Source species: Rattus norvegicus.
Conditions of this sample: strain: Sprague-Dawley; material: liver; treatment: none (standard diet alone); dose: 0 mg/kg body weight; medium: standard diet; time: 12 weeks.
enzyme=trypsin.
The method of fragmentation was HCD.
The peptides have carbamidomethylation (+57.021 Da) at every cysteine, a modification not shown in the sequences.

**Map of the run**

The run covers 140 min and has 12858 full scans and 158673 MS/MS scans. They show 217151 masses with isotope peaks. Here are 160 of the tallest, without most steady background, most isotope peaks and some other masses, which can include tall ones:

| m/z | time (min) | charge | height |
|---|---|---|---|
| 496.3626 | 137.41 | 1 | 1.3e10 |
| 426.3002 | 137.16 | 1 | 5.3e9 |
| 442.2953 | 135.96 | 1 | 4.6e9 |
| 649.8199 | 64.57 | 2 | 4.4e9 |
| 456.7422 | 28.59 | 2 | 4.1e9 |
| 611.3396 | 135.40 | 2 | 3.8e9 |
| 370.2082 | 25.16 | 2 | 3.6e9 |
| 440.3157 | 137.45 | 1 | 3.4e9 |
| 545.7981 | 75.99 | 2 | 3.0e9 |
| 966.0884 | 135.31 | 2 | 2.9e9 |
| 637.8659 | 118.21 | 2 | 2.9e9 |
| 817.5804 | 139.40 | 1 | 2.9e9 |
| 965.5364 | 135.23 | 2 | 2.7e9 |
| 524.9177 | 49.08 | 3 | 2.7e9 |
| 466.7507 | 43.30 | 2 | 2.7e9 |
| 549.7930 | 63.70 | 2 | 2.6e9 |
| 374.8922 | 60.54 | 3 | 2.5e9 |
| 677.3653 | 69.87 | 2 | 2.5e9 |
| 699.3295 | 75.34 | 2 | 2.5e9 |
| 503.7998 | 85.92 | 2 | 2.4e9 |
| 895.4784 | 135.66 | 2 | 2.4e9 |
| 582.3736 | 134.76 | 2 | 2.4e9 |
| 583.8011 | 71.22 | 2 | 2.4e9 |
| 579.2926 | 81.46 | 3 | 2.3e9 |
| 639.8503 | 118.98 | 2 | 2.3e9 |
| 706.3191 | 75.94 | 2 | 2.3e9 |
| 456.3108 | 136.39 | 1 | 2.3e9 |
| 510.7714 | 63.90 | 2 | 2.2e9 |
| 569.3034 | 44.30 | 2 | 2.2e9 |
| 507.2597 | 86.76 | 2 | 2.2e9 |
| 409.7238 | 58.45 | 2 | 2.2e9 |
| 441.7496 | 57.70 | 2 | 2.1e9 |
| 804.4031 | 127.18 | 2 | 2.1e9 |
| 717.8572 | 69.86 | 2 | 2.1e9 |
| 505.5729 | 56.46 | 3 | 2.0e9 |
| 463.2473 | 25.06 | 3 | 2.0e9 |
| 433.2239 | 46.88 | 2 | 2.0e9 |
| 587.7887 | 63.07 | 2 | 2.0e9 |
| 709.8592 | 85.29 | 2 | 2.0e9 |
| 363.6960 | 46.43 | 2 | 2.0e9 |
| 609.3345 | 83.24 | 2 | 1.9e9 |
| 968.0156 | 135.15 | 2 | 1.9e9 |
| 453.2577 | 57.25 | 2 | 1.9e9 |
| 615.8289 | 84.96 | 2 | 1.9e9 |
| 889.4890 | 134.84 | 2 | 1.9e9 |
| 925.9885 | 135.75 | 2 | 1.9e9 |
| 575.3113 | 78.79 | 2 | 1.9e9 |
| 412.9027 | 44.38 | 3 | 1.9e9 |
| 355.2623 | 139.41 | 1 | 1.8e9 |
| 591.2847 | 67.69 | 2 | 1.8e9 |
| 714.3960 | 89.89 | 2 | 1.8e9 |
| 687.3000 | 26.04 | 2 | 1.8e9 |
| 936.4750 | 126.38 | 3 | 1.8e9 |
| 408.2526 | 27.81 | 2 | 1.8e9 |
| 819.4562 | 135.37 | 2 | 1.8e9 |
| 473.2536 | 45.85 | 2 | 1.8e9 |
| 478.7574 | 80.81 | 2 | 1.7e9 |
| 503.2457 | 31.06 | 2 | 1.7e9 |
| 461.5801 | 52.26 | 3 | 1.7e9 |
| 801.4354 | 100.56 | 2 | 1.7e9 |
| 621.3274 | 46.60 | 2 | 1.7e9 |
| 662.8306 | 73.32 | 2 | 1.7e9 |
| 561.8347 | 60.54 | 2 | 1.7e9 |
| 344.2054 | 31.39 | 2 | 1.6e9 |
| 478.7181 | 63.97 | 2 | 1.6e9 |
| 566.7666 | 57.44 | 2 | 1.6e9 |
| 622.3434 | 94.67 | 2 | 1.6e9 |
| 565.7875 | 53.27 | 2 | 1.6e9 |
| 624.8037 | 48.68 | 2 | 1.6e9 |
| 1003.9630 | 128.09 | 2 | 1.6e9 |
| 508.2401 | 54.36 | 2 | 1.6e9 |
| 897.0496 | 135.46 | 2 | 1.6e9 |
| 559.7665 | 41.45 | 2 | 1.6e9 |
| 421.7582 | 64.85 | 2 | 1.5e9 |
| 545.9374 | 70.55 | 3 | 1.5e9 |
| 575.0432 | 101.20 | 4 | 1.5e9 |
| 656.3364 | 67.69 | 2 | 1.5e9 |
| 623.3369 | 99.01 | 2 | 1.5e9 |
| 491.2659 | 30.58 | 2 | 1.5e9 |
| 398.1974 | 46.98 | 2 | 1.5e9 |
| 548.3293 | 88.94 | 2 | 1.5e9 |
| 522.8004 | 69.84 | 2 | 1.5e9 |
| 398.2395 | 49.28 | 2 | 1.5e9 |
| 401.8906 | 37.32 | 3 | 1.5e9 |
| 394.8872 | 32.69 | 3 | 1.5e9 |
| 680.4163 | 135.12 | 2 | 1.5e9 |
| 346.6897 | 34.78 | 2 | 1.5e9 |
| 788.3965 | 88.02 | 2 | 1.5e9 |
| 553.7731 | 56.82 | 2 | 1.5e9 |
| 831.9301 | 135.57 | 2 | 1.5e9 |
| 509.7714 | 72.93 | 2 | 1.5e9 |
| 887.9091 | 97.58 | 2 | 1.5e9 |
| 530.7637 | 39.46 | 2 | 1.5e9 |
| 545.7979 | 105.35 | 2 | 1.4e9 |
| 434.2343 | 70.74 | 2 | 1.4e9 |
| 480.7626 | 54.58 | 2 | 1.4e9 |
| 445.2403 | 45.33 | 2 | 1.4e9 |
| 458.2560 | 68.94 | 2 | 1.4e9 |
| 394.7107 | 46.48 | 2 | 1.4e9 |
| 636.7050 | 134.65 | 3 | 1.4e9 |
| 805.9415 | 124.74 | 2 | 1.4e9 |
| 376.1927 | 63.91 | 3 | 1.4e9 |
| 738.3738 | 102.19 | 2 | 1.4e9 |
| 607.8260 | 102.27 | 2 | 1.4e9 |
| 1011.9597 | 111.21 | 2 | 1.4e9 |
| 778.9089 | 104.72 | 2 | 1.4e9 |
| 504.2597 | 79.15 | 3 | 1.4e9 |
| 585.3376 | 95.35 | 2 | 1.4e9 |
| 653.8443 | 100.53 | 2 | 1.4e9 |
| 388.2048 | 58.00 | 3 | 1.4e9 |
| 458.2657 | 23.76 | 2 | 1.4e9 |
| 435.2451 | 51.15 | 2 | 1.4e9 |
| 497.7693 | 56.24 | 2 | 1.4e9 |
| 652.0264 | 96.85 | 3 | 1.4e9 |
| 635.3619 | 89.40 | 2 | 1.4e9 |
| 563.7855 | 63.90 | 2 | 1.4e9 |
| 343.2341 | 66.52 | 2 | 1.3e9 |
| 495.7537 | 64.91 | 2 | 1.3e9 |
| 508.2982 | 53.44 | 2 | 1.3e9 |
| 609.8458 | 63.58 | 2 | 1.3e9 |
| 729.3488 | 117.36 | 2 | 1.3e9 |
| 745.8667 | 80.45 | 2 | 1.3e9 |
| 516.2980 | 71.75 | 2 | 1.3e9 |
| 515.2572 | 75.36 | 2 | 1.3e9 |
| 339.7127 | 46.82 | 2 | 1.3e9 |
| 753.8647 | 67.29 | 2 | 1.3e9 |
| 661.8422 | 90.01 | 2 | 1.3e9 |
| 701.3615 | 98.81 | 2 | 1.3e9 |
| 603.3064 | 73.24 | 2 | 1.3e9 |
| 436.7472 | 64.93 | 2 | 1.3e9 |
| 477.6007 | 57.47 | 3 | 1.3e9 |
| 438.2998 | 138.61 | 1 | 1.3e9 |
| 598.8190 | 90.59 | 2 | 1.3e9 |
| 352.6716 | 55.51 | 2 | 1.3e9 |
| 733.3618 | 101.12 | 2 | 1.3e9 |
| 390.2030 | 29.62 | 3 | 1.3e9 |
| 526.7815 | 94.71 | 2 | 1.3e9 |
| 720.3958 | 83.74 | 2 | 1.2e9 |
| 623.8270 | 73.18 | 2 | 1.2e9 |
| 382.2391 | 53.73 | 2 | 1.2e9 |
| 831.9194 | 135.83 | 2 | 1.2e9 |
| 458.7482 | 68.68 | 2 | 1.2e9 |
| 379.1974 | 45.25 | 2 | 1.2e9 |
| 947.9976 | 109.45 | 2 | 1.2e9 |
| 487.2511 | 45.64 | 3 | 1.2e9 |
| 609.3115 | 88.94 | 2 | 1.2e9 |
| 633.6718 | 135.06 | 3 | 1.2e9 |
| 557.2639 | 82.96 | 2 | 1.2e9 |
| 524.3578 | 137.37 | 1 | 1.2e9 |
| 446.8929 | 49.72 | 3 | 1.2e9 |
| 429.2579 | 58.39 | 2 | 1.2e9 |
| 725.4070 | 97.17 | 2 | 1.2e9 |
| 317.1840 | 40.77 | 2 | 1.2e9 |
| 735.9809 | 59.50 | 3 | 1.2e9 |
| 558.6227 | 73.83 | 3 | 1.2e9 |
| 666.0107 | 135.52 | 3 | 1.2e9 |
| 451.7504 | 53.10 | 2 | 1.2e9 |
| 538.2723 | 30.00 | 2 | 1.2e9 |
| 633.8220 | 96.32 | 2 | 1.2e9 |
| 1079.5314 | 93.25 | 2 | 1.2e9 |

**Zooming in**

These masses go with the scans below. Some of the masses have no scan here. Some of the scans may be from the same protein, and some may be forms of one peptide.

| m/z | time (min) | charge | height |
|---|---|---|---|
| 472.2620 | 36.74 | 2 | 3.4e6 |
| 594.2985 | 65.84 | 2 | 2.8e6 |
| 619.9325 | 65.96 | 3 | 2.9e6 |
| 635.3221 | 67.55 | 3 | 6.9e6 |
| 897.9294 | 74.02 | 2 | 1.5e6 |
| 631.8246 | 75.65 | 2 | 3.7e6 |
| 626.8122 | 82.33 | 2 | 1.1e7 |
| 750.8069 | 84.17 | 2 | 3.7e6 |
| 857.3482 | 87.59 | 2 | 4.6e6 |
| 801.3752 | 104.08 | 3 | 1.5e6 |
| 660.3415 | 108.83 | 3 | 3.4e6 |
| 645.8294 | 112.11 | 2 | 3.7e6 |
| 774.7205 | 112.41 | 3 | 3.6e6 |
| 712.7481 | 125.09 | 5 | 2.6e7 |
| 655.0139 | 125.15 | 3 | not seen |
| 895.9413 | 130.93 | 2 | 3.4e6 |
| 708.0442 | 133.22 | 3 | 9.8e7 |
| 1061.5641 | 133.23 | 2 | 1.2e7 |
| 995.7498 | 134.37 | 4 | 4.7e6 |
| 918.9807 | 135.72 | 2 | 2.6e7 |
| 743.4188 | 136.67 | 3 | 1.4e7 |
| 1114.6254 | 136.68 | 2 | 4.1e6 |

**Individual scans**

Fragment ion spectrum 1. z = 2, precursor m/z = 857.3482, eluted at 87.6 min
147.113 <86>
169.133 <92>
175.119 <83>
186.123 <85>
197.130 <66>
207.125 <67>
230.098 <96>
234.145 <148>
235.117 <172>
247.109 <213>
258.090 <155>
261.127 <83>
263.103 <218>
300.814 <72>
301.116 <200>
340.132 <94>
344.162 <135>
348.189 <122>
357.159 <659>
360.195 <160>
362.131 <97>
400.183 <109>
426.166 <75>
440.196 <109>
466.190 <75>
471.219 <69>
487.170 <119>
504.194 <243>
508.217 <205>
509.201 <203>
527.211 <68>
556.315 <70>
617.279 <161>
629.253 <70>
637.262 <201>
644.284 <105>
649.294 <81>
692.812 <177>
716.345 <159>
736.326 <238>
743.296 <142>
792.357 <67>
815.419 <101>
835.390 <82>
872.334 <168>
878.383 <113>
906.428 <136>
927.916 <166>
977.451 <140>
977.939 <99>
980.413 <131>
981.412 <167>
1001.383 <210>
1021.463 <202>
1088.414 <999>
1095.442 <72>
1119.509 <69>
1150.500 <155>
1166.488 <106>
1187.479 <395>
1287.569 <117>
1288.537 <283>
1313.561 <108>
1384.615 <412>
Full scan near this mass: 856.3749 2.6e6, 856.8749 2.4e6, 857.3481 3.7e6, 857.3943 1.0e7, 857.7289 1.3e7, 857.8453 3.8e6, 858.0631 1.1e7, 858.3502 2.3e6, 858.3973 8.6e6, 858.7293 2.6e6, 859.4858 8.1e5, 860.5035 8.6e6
Sequences that fit: {"FDYTVSEENYMCR": 0.99}
Annotation: 1088.414 -> y(8), 1187.479 -> y(9), 1288.537 -> y(10), 263.103 -> b(2), 1001.383 -> y(7), 509.201 -> b(4)-H2O, 872.334 -> y(6), 743.296 -> y(5), 175.119 -> y(1), 466.190 -> y(3), 426.166 -> b(3), 629.253 -> y(4), 527.211 -> b(4)

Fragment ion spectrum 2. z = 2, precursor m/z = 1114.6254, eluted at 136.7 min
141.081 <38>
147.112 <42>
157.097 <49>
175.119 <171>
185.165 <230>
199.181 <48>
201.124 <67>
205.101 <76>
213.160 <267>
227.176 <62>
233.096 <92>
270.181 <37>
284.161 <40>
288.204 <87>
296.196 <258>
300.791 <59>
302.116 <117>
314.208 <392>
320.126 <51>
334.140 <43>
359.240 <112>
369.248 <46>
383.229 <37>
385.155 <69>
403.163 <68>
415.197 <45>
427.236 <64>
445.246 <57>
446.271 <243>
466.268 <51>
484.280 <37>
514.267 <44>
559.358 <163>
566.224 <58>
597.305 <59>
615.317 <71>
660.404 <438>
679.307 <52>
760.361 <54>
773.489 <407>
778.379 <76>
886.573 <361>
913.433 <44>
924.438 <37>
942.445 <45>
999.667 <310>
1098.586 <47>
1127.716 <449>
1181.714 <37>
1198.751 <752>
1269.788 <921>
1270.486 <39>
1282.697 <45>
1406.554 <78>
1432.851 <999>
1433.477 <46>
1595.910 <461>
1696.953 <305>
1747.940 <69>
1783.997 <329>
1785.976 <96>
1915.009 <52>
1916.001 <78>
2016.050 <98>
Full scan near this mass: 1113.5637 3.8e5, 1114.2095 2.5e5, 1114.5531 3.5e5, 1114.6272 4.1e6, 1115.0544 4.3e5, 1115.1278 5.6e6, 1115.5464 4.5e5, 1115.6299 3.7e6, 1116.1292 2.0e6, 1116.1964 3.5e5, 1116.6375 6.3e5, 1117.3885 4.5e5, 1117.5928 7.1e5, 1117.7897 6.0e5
Sequences that fit: {"LVTMSTYYAAQLLLTLSALR": 0.99}
Annotation: 1432.851 -> y(13), 1269.788 -> y(12), 1198.751 -> y(11), 1595.910 -> y(14), 1127.716 -> y(10), 660.404 -> y(6), 773.489 -> y(7), 314.208 -> b(3), 886.573 -> y(8), 1783.997 -> y(16), 999.667 -> y(9), 1696.953 -> y(15), 213.160 -> b(2), 296.196 -> b(3)-H2O, 446.271 -> y(4), 185.165 -> a(2), 175.119 -> y(1), 559.358 -> y(5), 302.116 -> int(TMS-H2O), 359.240 -> y(3), 233.096 -> int(TM), 288.204 -> y(2), 778.379 -> b(7)-H2O, 205.101 -> int(TM-CO), 615.317 -> b(6)-H2O, 201.124 -> int(VT), 427.236 -> b(4)-H2O, 227.176 -> int(LL), 445.246 -> b(4), 320.126 -> int(TMS), 199.181 -> int(LL-CO), 514.267 -> b(5)-H2O, 1181.714 -> y(11)-NH3

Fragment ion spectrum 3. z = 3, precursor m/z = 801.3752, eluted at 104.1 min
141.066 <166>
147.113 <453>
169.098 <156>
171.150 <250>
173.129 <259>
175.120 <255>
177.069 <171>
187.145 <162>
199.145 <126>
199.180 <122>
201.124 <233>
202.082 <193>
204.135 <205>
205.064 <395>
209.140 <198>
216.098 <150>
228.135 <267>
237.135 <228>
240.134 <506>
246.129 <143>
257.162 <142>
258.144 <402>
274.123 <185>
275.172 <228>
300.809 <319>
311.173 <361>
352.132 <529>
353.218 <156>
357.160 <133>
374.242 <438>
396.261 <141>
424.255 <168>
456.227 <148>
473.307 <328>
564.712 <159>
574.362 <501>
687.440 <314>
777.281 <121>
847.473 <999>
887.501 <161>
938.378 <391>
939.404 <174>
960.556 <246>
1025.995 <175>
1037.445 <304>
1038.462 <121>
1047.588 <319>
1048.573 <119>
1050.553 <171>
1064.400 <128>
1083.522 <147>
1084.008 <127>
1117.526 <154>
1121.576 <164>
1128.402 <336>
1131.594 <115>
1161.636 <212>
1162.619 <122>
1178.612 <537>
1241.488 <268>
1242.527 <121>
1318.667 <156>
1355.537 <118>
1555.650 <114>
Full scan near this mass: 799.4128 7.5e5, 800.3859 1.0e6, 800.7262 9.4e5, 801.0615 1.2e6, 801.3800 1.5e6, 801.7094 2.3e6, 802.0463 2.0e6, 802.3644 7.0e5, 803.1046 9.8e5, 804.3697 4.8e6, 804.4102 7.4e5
Sequences that fit: {"M[Oxidation]GFCTDREDINSLCLTVVQK": 0.99}
Annotation: 847.473 -> y(7), 352.132 -> b(3), 574.362 -> y(5), 147.113 -> y(1), 374.242 -> y(3), 258.144 -> y(2)-NH3, 205.064 -> b(2), 1128.402 -> b(9), 473.307 -> y(4), 1047.588 -> y(9), 687.440 -> y(6), 1241.488 -> b(10), 228.135 -> int(IN), 173.129 -> int(SL-CO), 171.150 -> int(VV-CO), 960.556 -> y(8), 201.124 -> int(SL), 275.172 -> y(2), 1161.636 -> y(10), 202.082 -> int(NS), 274.123 -> int(LC), 1025.995 -> y(17)++, 177.069 -> a(2), 141.066 -> b(2)-CH4SO, 564.712 -> b(9)++, 246.129 -> int(LC-CO), 257.162 -> y(2)-H2O, 199.145 -> int(VV), 1355.537 -> b(11), 1555.650 -> b(13)

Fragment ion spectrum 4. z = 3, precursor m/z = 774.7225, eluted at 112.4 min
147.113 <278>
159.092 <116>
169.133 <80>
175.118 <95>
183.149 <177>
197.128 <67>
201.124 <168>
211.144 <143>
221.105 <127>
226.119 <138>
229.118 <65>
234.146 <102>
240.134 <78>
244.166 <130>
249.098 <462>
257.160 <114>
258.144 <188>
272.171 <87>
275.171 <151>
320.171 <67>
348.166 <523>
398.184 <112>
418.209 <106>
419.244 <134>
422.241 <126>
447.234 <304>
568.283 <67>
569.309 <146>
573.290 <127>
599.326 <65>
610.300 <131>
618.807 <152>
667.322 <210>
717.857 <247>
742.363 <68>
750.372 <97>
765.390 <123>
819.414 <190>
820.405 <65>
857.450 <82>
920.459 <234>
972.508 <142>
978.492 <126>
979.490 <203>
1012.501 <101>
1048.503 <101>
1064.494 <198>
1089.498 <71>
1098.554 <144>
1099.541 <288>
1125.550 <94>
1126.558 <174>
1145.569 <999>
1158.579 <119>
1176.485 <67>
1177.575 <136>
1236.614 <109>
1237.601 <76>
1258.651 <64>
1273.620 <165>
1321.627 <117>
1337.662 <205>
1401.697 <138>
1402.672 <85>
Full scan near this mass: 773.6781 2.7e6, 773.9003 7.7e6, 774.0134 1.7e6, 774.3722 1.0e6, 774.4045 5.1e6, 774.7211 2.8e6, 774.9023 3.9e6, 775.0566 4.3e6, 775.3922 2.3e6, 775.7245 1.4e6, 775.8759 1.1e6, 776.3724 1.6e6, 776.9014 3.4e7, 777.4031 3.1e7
Sequences that fit: {"[Gln->pyro-Glu]-QHVVYGPWNLPQTGYSHLSR": 0.99}
Annotation: 1145.569 -> y(10), 348.166 -> b(3), 249.098 -> b(2), 447.234 -> b(4), 920.459 -> y(8), 667.322 -> b(6), 979.490 -> y(17)-NH3++, 1064.494 -> b(9), 819.414 -> y(7), 201.124 -> int(LS), 226.119 -> int(PQ), 1177.575 -> b(10), 610.300 -> b(5), 221.105 -> a(2), 573.290 -> y(10)++, 159.092 -> imm. W, 398.184 -> int(PWN), 1048.503 -> y(9), 175.118 -> y(1), 1402.672 -> b(12), 320.171 -> a(3), 599.326 -> y(5), 1258.651 -> y(11)
Probably mixed in: LPTHSDVLDFFQK (2+), giving 147.113 -> y(1), 211.144 -> b(2), 275.171 -> y(2), 422.241 -> y(3), 569.309 -> y(4), 750.372 -> b(7), 978.492 -> b(9), 1125.550 -> b(10)

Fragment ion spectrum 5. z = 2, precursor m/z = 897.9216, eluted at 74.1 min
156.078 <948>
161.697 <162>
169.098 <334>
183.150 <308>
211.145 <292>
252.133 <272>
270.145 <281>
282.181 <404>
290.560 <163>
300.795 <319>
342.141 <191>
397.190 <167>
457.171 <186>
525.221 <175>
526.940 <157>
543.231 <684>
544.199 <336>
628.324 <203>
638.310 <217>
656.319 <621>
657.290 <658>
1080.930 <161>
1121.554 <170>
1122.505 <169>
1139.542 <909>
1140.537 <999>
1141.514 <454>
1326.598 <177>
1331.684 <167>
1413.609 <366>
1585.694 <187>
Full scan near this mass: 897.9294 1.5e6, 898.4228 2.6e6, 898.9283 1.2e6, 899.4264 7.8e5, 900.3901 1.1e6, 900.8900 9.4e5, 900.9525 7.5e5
Sequences that fit: {"LPATSGEPESAVISNGEH": 0.90}
Annotation: 1140.537 -> b(12) 13C, 156.078 -> y(1), 1139.542 -> b(12), 656.319 -> b(7), 282.181 -> b(3), 183.150 -> a(2), 211.145 -> b(2), 270.145 -> int(PAT), 252.133 -> int(PAT-H2O), 638.310 -> b(7)-H2O, 342.141 -> y(3), 1121.554 -> b(12)-H2O, 1122.505 -> y(11)-NH3

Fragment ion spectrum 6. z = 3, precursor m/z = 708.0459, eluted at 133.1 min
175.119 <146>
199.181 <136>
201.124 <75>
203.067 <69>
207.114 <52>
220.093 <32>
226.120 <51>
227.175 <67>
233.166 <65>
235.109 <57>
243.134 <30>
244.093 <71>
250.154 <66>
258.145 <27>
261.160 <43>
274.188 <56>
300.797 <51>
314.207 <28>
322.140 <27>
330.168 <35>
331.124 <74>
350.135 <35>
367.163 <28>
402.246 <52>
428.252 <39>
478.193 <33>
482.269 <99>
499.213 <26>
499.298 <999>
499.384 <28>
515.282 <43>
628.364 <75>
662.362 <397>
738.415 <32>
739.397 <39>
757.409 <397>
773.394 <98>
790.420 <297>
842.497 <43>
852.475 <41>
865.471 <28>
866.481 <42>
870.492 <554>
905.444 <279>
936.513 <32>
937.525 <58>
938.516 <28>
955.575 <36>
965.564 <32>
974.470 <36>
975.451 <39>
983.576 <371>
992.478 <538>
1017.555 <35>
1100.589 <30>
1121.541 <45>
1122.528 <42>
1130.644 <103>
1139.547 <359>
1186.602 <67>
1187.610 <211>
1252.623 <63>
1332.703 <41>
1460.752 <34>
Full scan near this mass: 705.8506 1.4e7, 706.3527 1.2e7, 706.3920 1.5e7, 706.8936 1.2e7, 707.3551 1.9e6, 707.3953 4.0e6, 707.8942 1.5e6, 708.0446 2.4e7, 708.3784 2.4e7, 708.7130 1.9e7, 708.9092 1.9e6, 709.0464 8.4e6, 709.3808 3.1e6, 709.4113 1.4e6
Sequences that fit: {"KEGLSLEILFSDQYPQVR": 0.99}
Annotation: 499.298 -> y(4), 870.492 -> b(8), 992.478 -> y(8), 662.362 -> y(5), 757.409 -> b(7), 983.576 -> b(9), 1139.547 -> y(9), 790.420 -> y(6), 905.444 -> y(7), 175.119 -> y(1), 199.181 -> int(IL-CO), 1130.644 -> b(10), 482.269 -> y(4)-NH3, 773.394 -> y(6)-NH3, 628.364 -> b(6), 201.124 -> int(LS), 331.124 -> int(SDQ), 244.093 -> int(DQ), 203.067 -> int(SD), 227.175 -> int(IL), 250.154 -> y(4)++, 233.166 -> int(LF-CO), 1252.623 -> y(10), 235.109 -> int(FS), 274.188 -> y(2), 207.114 -> int(FS-CO), 402.246 -> y(3), 226.120 -> int(PQ), 1121.541 -> y(9)-H2O, 261.160 -> int(LF), 515.282 -> b(5), 842.497 -> a(8), 1122.528 -> y(9)-NH3, 852.475 -> b(8)-H2O, 1332.703 -> b(12), 739.397 -> b(7)-H2O, 428.252 -> b(4), 975.451 -> y(8)-NH3, 955.575 -> a(9), 974.470 -> y(8)-H2O, 330.168 -> int(SLE), 350.135 -> int(FSD), 1460.752 -> b(13), 478.193 -> int(FSDQ), 965.564 -> b(9)-H2O, 243.134 -> int(LE), 314.207 -> int(LSL), 258.145 -> b(2)

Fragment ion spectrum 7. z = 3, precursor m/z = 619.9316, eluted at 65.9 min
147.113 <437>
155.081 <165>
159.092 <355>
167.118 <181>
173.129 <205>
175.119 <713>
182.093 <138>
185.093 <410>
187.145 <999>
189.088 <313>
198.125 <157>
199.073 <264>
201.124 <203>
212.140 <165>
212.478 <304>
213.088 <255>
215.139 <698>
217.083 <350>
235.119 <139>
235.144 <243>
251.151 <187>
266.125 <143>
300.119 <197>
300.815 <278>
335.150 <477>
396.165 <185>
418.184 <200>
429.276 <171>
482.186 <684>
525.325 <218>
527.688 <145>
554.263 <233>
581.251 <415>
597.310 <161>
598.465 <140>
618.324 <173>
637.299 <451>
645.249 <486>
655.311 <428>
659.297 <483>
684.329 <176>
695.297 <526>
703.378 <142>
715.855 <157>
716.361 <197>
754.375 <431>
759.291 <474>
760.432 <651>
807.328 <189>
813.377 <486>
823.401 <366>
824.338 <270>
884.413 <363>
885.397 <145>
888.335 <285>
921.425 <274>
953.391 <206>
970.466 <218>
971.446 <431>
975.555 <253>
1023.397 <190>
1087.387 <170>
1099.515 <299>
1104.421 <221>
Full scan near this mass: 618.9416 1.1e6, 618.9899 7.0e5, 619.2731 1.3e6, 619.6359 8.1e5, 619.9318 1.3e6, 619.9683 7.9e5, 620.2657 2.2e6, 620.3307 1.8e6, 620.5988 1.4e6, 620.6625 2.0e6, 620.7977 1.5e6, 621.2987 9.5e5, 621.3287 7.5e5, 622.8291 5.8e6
Sequences that fit: {"KFDYTVSEENYM[Oxidation]CR": 0.99}
Annotation: 175.119 -> y(1), 482.186 -> y(3), 695.297 -> y(5)-CH4SO, 645.249 -> y(4), 335.150 -> y(2), 759.291 -> y(5), 637.299 -> b(5)-H2O, 754.375 -> b(6), 655.311 -> b(5), 581.251 -> y(4)-CH4SO, 823.401 -> b(7)-H2O, 888.335 -> y(6), 824.338 -> y(6)-CH4SO, 554.263 -> b(4), 1104.421 -> y(8), 970.466 -> b(8), 1087.387 -> y(8)-NH3

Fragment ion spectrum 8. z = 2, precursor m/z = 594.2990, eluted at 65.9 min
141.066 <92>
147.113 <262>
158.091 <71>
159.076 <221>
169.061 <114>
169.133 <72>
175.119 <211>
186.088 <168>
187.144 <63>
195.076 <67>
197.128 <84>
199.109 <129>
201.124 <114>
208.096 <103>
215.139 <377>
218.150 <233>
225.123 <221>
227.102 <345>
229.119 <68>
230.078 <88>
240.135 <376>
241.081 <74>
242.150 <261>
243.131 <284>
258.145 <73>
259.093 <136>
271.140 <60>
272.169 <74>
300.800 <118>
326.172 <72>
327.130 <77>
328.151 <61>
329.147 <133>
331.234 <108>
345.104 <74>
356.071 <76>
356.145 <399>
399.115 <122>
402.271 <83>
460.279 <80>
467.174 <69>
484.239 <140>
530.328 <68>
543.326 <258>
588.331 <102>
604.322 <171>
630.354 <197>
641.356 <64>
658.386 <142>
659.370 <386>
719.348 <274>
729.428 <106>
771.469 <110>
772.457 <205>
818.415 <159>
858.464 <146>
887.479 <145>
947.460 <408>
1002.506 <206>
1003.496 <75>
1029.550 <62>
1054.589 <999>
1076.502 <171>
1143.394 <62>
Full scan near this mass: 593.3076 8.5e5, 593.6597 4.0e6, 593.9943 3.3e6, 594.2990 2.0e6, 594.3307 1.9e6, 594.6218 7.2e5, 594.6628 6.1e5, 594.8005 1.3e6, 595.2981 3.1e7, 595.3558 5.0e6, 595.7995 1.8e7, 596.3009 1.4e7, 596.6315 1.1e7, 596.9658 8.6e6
Sequences that fit: {"ANDDLAQEIAK": 0.99}
Annotation: 659.370 -> y(6), 147.113 -> y(1), 218.150 -> y(2), 1002.506 -> y(9), 772.457 -> y(7), 186.088 -> b(2), 887.479 -> y(8), 329.147 -> int(AQE), 399.115 -> b(4)-NH3, 201.124 -> y(2)-NH3, 169.061 -> b(2)-NH3, 331.234 -> y(3), 588.331 -> y(5), 460.279 -> y(4), 345.104 -> int(NDD), 158.091 -> a(2), 641.356 -> y(6)-H2O
Probably mixed in: IEEVDAQMVR (2+), giving 175.119 -> y(1), 604.322 -> y(5), 719.348 -> y(6), 818.415 -> y(7), 947.460 -> y(8), 1076.502 -> y(9)

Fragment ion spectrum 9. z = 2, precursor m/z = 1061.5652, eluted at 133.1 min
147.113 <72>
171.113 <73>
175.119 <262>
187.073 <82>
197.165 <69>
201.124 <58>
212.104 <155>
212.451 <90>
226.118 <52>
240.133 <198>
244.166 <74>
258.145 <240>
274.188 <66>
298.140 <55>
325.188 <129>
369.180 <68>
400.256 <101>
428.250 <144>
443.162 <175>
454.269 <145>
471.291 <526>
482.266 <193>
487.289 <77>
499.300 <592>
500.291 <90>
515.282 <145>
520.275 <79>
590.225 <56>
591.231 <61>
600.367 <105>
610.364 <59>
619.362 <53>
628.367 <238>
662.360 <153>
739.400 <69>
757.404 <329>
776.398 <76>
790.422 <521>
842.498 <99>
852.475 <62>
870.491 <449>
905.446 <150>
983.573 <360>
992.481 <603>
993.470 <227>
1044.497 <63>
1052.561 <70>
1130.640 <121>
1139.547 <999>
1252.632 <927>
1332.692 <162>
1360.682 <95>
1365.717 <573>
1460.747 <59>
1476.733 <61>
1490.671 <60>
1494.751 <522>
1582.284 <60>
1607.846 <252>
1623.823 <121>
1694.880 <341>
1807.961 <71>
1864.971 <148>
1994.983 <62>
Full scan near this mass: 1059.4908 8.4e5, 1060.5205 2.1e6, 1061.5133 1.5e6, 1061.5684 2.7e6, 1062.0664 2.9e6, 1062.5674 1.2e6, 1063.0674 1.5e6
The same neutral mass as scan 6, in a different charge state and at about the same time. Recurring here: that scan's y(2), y(4), y(5), y(6), y(7), y(8), y(9) and y(10).
Sequences that fit: {"KEGLSLEILFSDQYPQVR": 0.99}
Annotation: 1139.547 -> y(9), 1252.632 -> y(10), 992.481 -> y(8), 499.300 -> y(4), 1365.717 -> y(11), 1494.751 -> y(12), 790.422 -> y(6), 870.491 -> b(8), 983.573 -> b(9), 1694.880 -> y(14), 757.404 -> b(7), 175.119 -> y(1), 1607.846 -> y(13), 258.145 -> b(2), 628.367 -> b(6), 240.133 -> b(2)-H2O, 482.266 -> y(4)-NH3, 1332.692 -> b(12), 662.360 -> y(5), 905.446 -> y(7), 1864.971 -> y(16), 515.282 -> b(5), 428.250 -> b(4), 325.188 -> int(PQV), 1623.823 -> b(14), 1130.640 -> b(10), 600.367 -> a(6), 400.256 -> a(4), 842.498 -> a(8), 187.073 -> int(EG), 487.289 -> a(5), 171.113 -> int(GL), 1807.961 -> y(15), 1052.561 -> precursor-H2O++, 739.400 -> b(7)-H2O, 274.188 -> y(2), 852.475 -> b(8)-H2O, 1476.733 -> y(12)-H2O, 610.364 -> b(6)-H2O, 1460.747 -> b(13), 201.124 -> int(LS), 298.140 -> b(3)-NH3, 226.118 -> int(PQ)

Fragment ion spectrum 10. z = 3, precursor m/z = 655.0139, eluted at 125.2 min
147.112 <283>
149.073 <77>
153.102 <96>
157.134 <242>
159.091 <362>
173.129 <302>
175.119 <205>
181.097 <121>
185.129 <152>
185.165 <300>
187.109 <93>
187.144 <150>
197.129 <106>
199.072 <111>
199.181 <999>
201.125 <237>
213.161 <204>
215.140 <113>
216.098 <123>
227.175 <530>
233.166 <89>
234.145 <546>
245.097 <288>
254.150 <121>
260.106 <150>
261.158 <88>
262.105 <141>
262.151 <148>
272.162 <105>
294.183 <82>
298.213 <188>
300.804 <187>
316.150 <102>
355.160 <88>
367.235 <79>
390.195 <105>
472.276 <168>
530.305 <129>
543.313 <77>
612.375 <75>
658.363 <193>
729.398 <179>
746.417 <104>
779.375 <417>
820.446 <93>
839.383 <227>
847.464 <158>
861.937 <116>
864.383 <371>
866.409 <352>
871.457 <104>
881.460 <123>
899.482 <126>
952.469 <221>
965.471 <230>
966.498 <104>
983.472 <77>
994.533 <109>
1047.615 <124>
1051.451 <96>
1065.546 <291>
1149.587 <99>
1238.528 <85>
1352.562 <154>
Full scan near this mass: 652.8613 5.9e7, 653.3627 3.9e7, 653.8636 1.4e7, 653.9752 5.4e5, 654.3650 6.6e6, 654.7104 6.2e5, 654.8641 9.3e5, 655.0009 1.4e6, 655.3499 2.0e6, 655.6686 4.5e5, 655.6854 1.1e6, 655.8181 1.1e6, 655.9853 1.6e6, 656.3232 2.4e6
Sequences that fit: {"VLGQLTETGVVSPEQFMK": 0.90}
Annotation: 779.375 -> y(6), 866.409 -> y(7), 185.165 -> a(2), 147.112 -> y(1), 965.471 -> y(8), 213.161 -> b(2), 899.482 -> b(9), 881.460 -> b(9)-H2O, 390.195 -> y(6)++, 612.375 -> b(6)

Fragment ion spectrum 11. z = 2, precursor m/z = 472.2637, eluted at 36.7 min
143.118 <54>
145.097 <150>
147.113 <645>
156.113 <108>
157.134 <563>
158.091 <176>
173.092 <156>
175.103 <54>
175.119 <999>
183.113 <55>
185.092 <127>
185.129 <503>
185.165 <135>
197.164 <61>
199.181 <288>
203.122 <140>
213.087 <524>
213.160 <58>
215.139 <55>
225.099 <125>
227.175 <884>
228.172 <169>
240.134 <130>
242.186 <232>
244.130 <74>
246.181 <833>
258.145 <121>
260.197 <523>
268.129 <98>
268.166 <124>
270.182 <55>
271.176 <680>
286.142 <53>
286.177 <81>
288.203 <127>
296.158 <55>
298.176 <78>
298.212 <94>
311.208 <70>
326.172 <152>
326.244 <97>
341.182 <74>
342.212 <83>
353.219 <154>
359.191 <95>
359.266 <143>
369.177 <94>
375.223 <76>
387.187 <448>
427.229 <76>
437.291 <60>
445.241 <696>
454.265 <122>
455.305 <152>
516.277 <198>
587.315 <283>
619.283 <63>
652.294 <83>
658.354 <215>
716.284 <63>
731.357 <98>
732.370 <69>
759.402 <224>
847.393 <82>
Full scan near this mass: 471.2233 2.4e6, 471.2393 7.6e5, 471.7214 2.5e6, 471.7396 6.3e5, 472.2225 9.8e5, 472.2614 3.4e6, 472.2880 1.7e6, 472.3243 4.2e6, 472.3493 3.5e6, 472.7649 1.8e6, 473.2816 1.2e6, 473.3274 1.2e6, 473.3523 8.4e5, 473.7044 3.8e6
Sequences that fit: {"ALTAAAPGSGK": 0.99}
Annotation: 445.241 -> y(5), 147.113 -> y(1), 157.134 -> a(2), 185.129 -> b(2), 587.315 -> y(7), 759.402 -> y(9), 658.354 -> y(8), 516.277 -> y(6), 240.134 -> int(AAP), 268.166 -> b(3)-H2O, 286.177 -> b(3), 427.229 -> y(5)-H2O, 244.130 -> int(TAA)

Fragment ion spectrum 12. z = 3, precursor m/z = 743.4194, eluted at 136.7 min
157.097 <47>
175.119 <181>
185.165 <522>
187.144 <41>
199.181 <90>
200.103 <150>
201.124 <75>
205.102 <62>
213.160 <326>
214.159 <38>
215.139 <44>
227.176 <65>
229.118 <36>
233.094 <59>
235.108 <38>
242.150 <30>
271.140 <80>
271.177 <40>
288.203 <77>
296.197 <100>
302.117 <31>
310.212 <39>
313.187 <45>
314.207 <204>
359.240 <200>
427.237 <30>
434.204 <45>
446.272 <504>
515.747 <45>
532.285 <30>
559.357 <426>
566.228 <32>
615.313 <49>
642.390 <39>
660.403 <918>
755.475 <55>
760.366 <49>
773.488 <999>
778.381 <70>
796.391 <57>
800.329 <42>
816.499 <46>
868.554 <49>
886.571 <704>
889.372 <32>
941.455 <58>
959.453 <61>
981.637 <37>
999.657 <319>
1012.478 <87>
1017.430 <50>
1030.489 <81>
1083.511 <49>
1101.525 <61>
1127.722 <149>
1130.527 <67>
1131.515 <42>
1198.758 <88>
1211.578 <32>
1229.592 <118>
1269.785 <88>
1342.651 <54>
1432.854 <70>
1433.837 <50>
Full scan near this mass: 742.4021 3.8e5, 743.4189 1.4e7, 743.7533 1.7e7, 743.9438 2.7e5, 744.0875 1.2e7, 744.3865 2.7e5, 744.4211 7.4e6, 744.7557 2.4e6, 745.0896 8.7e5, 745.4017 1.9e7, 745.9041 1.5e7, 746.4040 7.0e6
The same neutral mass as scan 2, at another charge and at about the same time. The peaks in common include scan 2's y(6), y(7), y(8), y(9), y(10), y(11), y(12) and y(13).
Sequences that fit: {"LVTMSTYYAAQLLLTLSALR": 0.99}
Annotation: 773.488 -> y(7), 660.403 -> y(6), 886.571 -> y(8), 185.165 -> a(2), 446.272 -> y(4), 559.357 -> y(5), 213.160 -> b(2), 999.657 -> y(9), 314.207 -> b(3), 359.240 -> y(3), 175.119 -> y(1), 200.103 -> int(AQ), 1127.722 -> y(10), 1229.592 -> b(11), 296.197 -> b(3)-H2O, 199.181 -> int(LL-CO), 1269.785 -> y(12), 1198.758 -> y(11), 1012.478 -> b(9)-H2O, 1030.489 -> b(9), 271.140 -> int(AAQ), 288.203 -> y(2), 201.124 -> int(VT), 1432.854 -> y(13), 778.381 -> b(7)-H2O, 227.176 -> int(LL), 205.102 -> int(TM-CO), 1101.525 -> b(10), 959.453 -> b(8), 233.094 -> int(TM), 796.391 -> b(7), 755.475 -> y(7)-H2O, 868.554 -> y(8)-H2O, 1083.511 -> b(10)-H2O, 615.313 -> b(6)-H2O, 434.204 -> int(YAAQ), 313.187 -> int(AQL), 215.139 -> int(LT), 187.144 -> int(LT-CO), 271.177 -> y(2)-NH3, 642.390 -> y(6)-H2O, 235.108 -> int(YA), 981.637 -> y(9)-H2O, 1211.578 -> b(11)-H2O, 427.237 -> b(4)-H2O, 242.150 -> int(QL), 532.285 -> b(5)

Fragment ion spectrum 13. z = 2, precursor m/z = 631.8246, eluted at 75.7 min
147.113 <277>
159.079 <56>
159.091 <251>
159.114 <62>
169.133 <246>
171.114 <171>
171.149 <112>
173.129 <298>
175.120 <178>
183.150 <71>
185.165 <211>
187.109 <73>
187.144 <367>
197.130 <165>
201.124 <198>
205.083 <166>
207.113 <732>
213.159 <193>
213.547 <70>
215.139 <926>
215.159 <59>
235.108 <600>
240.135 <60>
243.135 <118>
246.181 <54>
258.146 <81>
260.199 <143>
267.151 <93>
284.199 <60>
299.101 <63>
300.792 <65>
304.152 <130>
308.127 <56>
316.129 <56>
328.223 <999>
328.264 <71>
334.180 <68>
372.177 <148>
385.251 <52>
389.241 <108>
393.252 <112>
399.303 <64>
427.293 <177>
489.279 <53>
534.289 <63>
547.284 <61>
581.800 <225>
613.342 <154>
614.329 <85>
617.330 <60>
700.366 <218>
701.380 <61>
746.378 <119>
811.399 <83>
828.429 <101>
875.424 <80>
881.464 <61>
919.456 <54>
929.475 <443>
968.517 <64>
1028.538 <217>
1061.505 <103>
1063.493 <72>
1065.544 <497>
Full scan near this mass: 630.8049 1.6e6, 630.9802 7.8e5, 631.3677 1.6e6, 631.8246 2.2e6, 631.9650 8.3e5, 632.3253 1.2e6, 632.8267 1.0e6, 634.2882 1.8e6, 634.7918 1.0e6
Sequences that fit: {"AYVTQSGYFVK": 0.99}
Annotation: 207.113 -> a(2), 235.108 -> b(2), 929.475 -> y(8), 147.113 -> y(1), 700.366 -> y(6), 1028.538 -> y(9), 613.342 -> y(5), 393.252 -> y(3), 828.429 -> y(7), 811.399 -> y(7)-NH3, 334.180 -> b(3), 308.127 -> int(SGY), 246.181 -> y(2)

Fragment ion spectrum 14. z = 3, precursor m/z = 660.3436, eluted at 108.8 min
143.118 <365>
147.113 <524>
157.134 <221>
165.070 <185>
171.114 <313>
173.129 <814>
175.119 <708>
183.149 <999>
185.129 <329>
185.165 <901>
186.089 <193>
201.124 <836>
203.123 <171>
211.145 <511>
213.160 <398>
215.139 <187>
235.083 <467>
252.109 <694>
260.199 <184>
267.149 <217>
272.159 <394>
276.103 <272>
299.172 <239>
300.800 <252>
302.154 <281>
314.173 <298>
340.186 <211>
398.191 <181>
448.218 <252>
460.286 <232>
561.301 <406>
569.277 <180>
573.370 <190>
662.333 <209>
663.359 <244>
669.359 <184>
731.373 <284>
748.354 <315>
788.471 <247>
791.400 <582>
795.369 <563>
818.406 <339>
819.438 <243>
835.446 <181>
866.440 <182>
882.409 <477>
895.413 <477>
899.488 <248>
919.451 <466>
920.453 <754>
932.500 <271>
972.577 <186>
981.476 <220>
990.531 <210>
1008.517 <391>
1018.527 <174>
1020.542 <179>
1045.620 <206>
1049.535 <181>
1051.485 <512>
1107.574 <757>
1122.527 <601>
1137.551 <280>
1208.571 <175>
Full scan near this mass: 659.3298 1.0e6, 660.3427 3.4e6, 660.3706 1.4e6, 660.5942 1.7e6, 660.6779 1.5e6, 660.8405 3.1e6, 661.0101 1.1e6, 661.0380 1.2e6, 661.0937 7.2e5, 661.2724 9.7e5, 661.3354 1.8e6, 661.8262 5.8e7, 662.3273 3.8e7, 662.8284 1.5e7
Relative to scan 10, this peptide measures about 15.99 Da heavier. The peaks in common include scan 10's b(2), b(9) and y(1). Moved by the same mass, divided by the ion's charge: scan 10's y(6) to 795.369, y(6)++ to 398.191, y(7) to 882.409, y(8) to 981.476.
Sequences that fit: {"VLGQLTETGVVSPEQFM[Oxidation]K": 0.99}
Annotation: 185.165 -> a(2), 791.400 -> y(14)++, 795.369 -> y(6), 147.113 -> y(1), 882.409 -> y(7), 213.160 -> b(2), 818.406 -> y(7)-CH4SO, 731.373 -> y(6)-CH4SO, 1137.551 -> y(10), 899.488 -> b(9), 981.476 -> y(8), 398.191 -> y(6)++, 569.277 -> y(4)

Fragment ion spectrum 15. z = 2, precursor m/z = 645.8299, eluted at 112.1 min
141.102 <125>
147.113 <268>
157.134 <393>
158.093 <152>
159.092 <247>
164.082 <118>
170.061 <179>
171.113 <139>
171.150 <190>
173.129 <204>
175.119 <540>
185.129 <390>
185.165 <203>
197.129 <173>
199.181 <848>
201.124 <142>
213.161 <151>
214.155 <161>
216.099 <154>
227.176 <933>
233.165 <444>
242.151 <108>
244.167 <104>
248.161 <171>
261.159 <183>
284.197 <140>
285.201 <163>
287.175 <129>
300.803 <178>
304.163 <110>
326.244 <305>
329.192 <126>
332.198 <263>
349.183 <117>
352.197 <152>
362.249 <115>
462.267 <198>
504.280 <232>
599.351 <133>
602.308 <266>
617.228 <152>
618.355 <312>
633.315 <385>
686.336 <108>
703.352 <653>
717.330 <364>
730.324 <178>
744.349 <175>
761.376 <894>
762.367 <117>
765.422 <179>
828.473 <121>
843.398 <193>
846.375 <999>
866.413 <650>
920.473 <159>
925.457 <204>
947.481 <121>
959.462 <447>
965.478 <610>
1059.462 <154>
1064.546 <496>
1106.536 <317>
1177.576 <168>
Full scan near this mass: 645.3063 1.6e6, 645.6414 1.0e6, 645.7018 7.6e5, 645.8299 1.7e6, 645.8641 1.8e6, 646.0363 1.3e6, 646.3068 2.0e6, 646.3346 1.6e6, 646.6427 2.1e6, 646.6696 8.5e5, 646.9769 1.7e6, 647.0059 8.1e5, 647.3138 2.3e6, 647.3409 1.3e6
Sequences that fit: {"LAFIEDLCGPR": 0.99}
Annotation: 846.375 -> y(7), 175.119 -> y(1), 959.462 -> y(8), 157.134 -> a(2), 185.129 -> b(2), 717.330 -> y(6), 1106.536 -> y(9), 602.308 -> y(5), 332.198 -> b(3), 1177.576 -> y(10), 158.093 -> y(1)-NH3, 329.192 -> y(3)

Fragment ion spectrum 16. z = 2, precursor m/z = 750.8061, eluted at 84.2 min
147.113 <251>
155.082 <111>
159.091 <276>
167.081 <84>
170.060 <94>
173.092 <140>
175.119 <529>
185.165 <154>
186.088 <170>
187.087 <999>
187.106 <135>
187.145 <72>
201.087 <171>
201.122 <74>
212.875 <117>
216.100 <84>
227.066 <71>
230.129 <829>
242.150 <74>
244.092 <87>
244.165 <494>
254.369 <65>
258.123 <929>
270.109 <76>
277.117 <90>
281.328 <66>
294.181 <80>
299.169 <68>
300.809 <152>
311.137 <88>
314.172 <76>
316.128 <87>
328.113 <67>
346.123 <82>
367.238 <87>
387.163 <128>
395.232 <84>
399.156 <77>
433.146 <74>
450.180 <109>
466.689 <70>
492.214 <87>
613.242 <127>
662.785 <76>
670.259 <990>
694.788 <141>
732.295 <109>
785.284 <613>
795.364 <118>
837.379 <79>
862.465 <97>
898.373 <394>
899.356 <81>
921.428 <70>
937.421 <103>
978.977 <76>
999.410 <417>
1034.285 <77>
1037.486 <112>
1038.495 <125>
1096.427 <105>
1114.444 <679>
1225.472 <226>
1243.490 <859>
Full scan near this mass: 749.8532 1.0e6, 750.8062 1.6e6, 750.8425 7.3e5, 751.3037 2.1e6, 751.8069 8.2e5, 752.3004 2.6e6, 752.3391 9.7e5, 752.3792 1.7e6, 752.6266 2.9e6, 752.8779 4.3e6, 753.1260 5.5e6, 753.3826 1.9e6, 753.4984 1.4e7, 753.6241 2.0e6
Sequences that fit: {"AWEDTLDGYCDR": 0.99}
Annotation: 670.259 -> y(5), 258.123 -> b(2), 1243.490 -> y(10), 230.129 -> a(2), 1114.444 -> y(9), 785.284 -> y(6), 175.119 -> y(1), 999.410 -> y(8), 898.373 -> y(7), 159.091 -> imm. W, 1225.472 -> y(10)-H2O, 387.163 -> b(3), 613.242 -> y(4), 450.180 -> y(3), 1096.427 -> y(9)-H2O, 316.128 -> int(WE), 346.123 -> int(EDT), 433.146 -> y(3)-NH3, 328.113 -> int(EDT-H2O)

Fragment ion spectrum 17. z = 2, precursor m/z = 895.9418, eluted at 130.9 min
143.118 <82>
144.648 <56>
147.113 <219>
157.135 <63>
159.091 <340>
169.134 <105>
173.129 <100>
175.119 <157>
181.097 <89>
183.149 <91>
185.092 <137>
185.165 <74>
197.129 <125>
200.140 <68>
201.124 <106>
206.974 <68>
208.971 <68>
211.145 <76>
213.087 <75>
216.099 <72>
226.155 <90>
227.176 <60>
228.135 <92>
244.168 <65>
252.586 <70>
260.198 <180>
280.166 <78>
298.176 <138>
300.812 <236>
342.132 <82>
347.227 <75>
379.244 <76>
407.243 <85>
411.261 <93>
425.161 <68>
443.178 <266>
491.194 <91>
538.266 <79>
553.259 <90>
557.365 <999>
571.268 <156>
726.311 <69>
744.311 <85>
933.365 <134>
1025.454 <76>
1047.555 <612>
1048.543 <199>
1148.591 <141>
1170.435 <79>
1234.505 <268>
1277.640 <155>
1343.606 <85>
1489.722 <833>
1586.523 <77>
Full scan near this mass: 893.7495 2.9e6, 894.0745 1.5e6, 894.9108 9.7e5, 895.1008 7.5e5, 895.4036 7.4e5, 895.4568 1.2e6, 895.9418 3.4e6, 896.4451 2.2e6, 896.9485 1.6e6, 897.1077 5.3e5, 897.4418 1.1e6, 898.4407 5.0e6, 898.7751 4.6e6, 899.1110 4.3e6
Sequences that fit: {"[Acetyl]-MKPDETPMFDPSLLK": 0.99}
Annotation: 557.365 -> y(5), 1489.722 -> y(13), 1047.555 -> y(9), 1234.505 -> b(10), 443.178 -> int(PDET), 147.113 -> y(1), 260.198 -> y(2), 1277.640 -> y(11), 1148.591 -> y(10), 298.176 -> int(PSL), 185.092 -> int(PS), 201.124 -> int(SL), 173.129 -> int(SL-CO), 411.261 -> int(PSLL), 491.194 -> int(PMFD), 226.155 -> int(KP), 744.311 -> b(6), 342.132 -> int(PDE), 280.166 -> int(PSL-H2O), 213.087 -> int(PD), 726.311 -> b(6)-H2O, 227.176 -> int(LL)

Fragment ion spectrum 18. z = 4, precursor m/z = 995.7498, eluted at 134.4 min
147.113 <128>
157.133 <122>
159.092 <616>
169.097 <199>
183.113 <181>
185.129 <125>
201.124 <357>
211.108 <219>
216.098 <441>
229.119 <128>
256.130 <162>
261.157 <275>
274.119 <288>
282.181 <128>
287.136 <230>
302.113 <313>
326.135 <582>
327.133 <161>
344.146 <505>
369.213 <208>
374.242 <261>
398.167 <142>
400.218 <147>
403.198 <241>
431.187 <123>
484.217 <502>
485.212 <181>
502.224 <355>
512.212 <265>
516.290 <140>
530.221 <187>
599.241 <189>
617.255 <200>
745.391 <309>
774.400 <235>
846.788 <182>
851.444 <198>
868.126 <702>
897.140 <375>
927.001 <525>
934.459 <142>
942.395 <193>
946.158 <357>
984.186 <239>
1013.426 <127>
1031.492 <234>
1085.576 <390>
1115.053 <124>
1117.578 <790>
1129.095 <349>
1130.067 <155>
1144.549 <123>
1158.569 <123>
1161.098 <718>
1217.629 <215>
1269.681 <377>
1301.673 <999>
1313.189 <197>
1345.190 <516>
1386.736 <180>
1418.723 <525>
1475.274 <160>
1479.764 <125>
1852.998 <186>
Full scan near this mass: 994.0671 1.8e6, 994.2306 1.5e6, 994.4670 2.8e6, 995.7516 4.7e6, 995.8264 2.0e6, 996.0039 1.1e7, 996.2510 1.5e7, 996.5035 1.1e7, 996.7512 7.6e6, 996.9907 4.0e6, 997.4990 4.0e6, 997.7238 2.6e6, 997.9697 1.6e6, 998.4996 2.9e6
Sequences that fit: {"EVDWSQNTAIFSPAISPM[Oxidation]HPGEGLVLRPLCTADLNK": 0.90}
Annotation: 1301.673 -> y(24)++, 1117.578 -> y(20)++, 1161.098 -> y(21)++, 868.126 -> y(24)+++, 159.092 -> imm. W, 326.135 -> b(3)-H2O, 1418.723 -> y(26)++, 927.001 -> y(17)++, 1345.190 -> y(25)++, 344.146 -> b(3), 216.098 -> int(SQ), 1085.576 -> y(20)-CH4SO++, 1269.681 -> y(24)-CH4SO++, 897.140 -> y(25)+++, 201.124 -> a(2), 946.158 -> y(26)+++, 1129.095 -> y(21)-CH4SO++, 302.113 -> int(DW), 745.391 -> y(20)+++, 274.119 -> int(WS), 261.157 -> y(2), 512.212 -> b(4)-H2O, 374.242 -> y(3), 403.198 -> int(FSPA), 774.400 -> y(21)+++, 287.136 -> int(NTA), 211.108 -> b(2)-H2O, 1217.629 -> y(22)++, 369.213 -> int(SPAI), 617.255 -> b(5), 169.097 -> int(PA), 1313.189 -> y(25)-CH4SO++, 942.395 -> b(8)-H2O, 599.241 -> b(5)-H2O, 530.221 -> b(4), 1852.998 -> y(17), 1386.736 -> y(26)-CH4SO++, 256.130 -> int(SPA), 1475.274 -> y(27)++, 400.218 -> int(NTAI), 934.459 -> y(8), 282.181 -> int(PAI), 147.113 -> y(1), 229.119 -> b(2), 1013.426 -> b(9)-H2O, 185.129 -> int(AI), 1144.549 -> b(10), 431.187 -> int(SQNT), 157.133 -> int(AI-CO)

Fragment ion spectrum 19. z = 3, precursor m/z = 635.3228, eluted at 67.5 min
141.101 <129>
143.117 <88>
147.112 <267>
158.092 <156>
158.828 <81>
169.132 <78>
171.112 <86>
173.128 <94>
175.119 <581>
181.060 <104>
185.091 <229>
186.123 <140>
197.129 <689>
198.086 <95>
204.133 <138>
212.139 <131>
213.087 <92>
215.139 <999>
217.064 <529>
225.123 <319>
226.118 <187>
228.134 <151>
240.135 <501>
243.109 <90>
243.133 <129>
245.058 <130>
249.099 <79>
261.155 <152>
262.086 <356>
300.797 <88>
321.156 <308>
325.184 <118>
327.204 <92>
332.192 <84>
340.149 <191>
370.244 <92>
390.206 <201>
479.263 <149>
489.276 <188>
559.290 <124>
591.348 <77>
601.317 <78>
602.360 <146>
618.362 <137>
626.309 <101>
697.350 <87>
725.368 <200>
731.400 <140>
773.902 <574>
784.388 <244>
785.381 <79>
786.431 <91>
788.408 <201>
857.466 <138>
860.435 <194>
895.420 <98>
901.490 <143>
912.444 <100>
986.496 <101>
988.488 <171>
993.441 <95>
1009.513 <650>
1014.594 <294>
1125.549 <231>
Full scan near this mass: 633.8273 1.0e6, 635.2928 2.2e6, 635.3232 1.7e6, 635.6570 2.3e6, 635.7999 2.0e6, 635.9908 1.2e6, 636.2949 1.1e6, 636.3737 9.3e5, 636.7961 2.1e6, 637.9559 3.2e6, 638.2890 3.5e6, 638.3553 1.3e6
Sequences that fit: {"EIDPPVQHQEEIVQSR": 0.99}
Annotation: 215.139 -> a(2), 175.119 -> y(1), 773.902 -> y(13)++, 225.123 -> b(2)-H2O, 1125.549 -> y(9), 390.206 -> y(3), 725.368 -> y(12)++, 860.435 -> y(7), 340.149 -> b(3)-H2O, 489.276 -> y(4), 988.488 -> y(8), 158.092 -> y(1)-NH3, 602.360 -> y(5), 731.400 -> y(6), 243.133 -> b(2), 325.184 -> int(PVQ)

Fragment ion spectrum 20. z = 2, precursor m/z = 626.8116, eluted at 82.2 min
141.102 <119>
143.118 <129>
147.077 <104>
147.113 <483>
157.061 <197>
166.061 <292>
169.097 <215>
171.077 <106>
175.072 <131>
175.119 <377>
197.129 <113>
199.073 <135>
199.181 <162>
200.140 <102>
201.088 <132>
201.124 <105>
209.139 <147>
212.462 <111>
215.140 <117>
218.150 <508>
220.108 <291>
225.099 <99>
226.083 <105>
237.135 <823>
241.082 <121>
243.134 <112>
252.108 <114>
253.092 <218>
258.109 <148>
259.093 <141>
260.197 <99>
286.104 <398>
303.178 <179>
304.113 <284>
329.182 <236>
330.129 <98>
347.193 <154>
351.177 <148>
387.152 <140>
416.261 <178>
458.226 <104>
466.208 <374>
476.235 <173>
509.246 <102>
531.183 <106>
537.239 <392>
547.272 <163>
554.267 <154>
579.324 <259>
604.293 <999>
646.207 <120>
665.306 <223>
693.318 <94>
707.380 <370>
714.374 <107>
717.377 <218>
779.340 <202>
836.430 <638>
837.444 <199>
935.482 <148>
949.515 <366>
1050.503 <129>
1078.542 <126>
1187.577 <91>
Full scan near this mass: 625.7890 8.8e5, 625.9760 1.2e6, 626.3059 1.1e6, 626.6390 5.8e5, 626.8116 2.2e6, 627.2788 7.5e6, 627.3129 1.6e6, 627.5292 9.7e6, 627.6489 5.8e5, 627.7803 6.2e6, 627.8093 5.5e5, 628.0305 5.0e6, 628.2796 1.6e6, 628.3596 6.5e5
Sequences that fit: {"SSELEQYLQR": 0.99}
Annotation: 836.430 -> y(6), 286.104 -> b(3)-H2O, 175.119 -> y(1), 707.380 -> y(5), 949.515 -> y(7), 304.113 -> b(3), 579.324 -> y(4), 157.061 -> b(2)-H2O, 303.178 -> y(2), 416.261 -> y(3), 175.072 -> b(2), 1078.542 -> y(8), 147.077 -> a(2)
Probably mixed in: VHNDAQNFDYDHDAFLGAEEAK (4+), giving 147.113 -> y(1), 218.150 -> y(2), 237.135 -> b(2), 347.193 -> y(3), 351.177 -> b(3), 476.235 -> y(4), 537.239 -> b(5), 547.272 -> y(5), 604.293 -> y(6), 717.377 -> y(7), 779.340 -> b(7), 935.482 -> y(9), 1050.503 -> y(10)

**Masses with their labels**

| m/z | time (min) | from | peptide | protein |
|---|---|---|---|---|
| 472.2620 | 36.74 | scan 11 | ALTAAAPGSGK | Slc25a1 |
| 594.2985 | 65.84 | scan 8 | ANDDLAQEIAK | Poglut1 |
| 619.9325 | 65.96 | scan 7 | KFDYTVSEENYM[Oxidation]CR | Gnpnat1 |
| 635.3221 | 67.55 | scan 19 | EIDPPVQHQEEIVQSR | Ecm1 |
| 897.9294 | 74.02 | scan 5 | LPATSGEPESAVISNGEH | Hmgcs1 |
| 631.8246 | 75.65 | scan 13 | AYVTQSGYFVK | Adprh |
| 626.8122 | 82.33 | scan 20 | SSELEQYLQR | Swap70 |
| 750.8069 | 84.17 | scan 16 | AWEDTLDGYCDR | Ecm1 |
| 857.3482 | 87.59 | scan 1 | FDYTVSEENYMCR | Gnpnat1 |
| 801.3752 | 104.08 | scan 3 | M[Oxidation]GFCTDREDINSLCLTVVQK | Hmgcs1 |
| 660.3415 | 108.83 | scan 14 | VLGQLTETGVVSPEQFM[Oxidation]K | Gnpnat1 |
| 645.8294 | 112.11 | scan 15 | LAFIEDLCGPR | Ecm1 |
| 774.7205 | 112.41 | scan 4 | [Gln->pyro-Glu]-QHVVYGPWNLPQTGYSHLSR | Ecm1 |
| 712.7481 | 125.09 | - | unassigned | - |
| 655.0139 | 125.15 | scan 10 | VLGQLTETGVVSPEQFMK | Gnpnat1 |
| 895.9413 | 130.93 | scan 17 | [Acetyl]-MKPDETPMFDPSLLK | Gnpnat1 |
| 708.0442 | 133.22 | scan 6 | KEGLSLEILFSDQYPQVR | Tmem86b |
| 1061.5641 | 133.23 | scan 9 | KEGLSLEILFSDQYPQVR | Tmem86b |
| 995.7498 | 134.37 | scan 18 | EVDWSQNTAIFSPAISPM[Oxidation]HPGEGLVLRPLCTADLNK | Gnpnat1 |
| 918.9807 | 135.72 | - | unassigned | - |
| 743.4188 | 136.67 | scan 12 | LVTMSTYYAAQLLLTLSALR | Tmem86b |
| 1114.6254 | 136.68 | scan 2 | LVTMSTYYAAQLLLTLSALR | Tmem86b |

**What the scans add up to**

- Scans 1, 7, 10, 14, 17 and 18: 5 peptides of Glucosamine 6-phosphate N-acetyltransferase (Gnpnat1, A6KDZ8). These scans cover residues 1-51, 56-73 and 167-180 of its 184 residues.
- Scans 2, 6, 9 and 12: 2 peptides of Lysoplasmalogenase TMEM86B (Tmem86b, A0ABK0LUH4). These scans cover residues 5-22 and 200-219 of its 226 residues.
- Scans 3 and 5: 2 peptides of Hydroxymethylglutaryl-CoA synthase, cytoplasmic (Hmgcs1, P17425). These scans cover residues 56-75 and 503-520 of its 520 residues.
- Scans 4, 15, 16 and 19: 4 peptides of Extracellular matrix protein 1 (Ecm1, Q62894). These scans cover residues 133-148, 208-227, 383-394 and 488-498 of its 562 residues.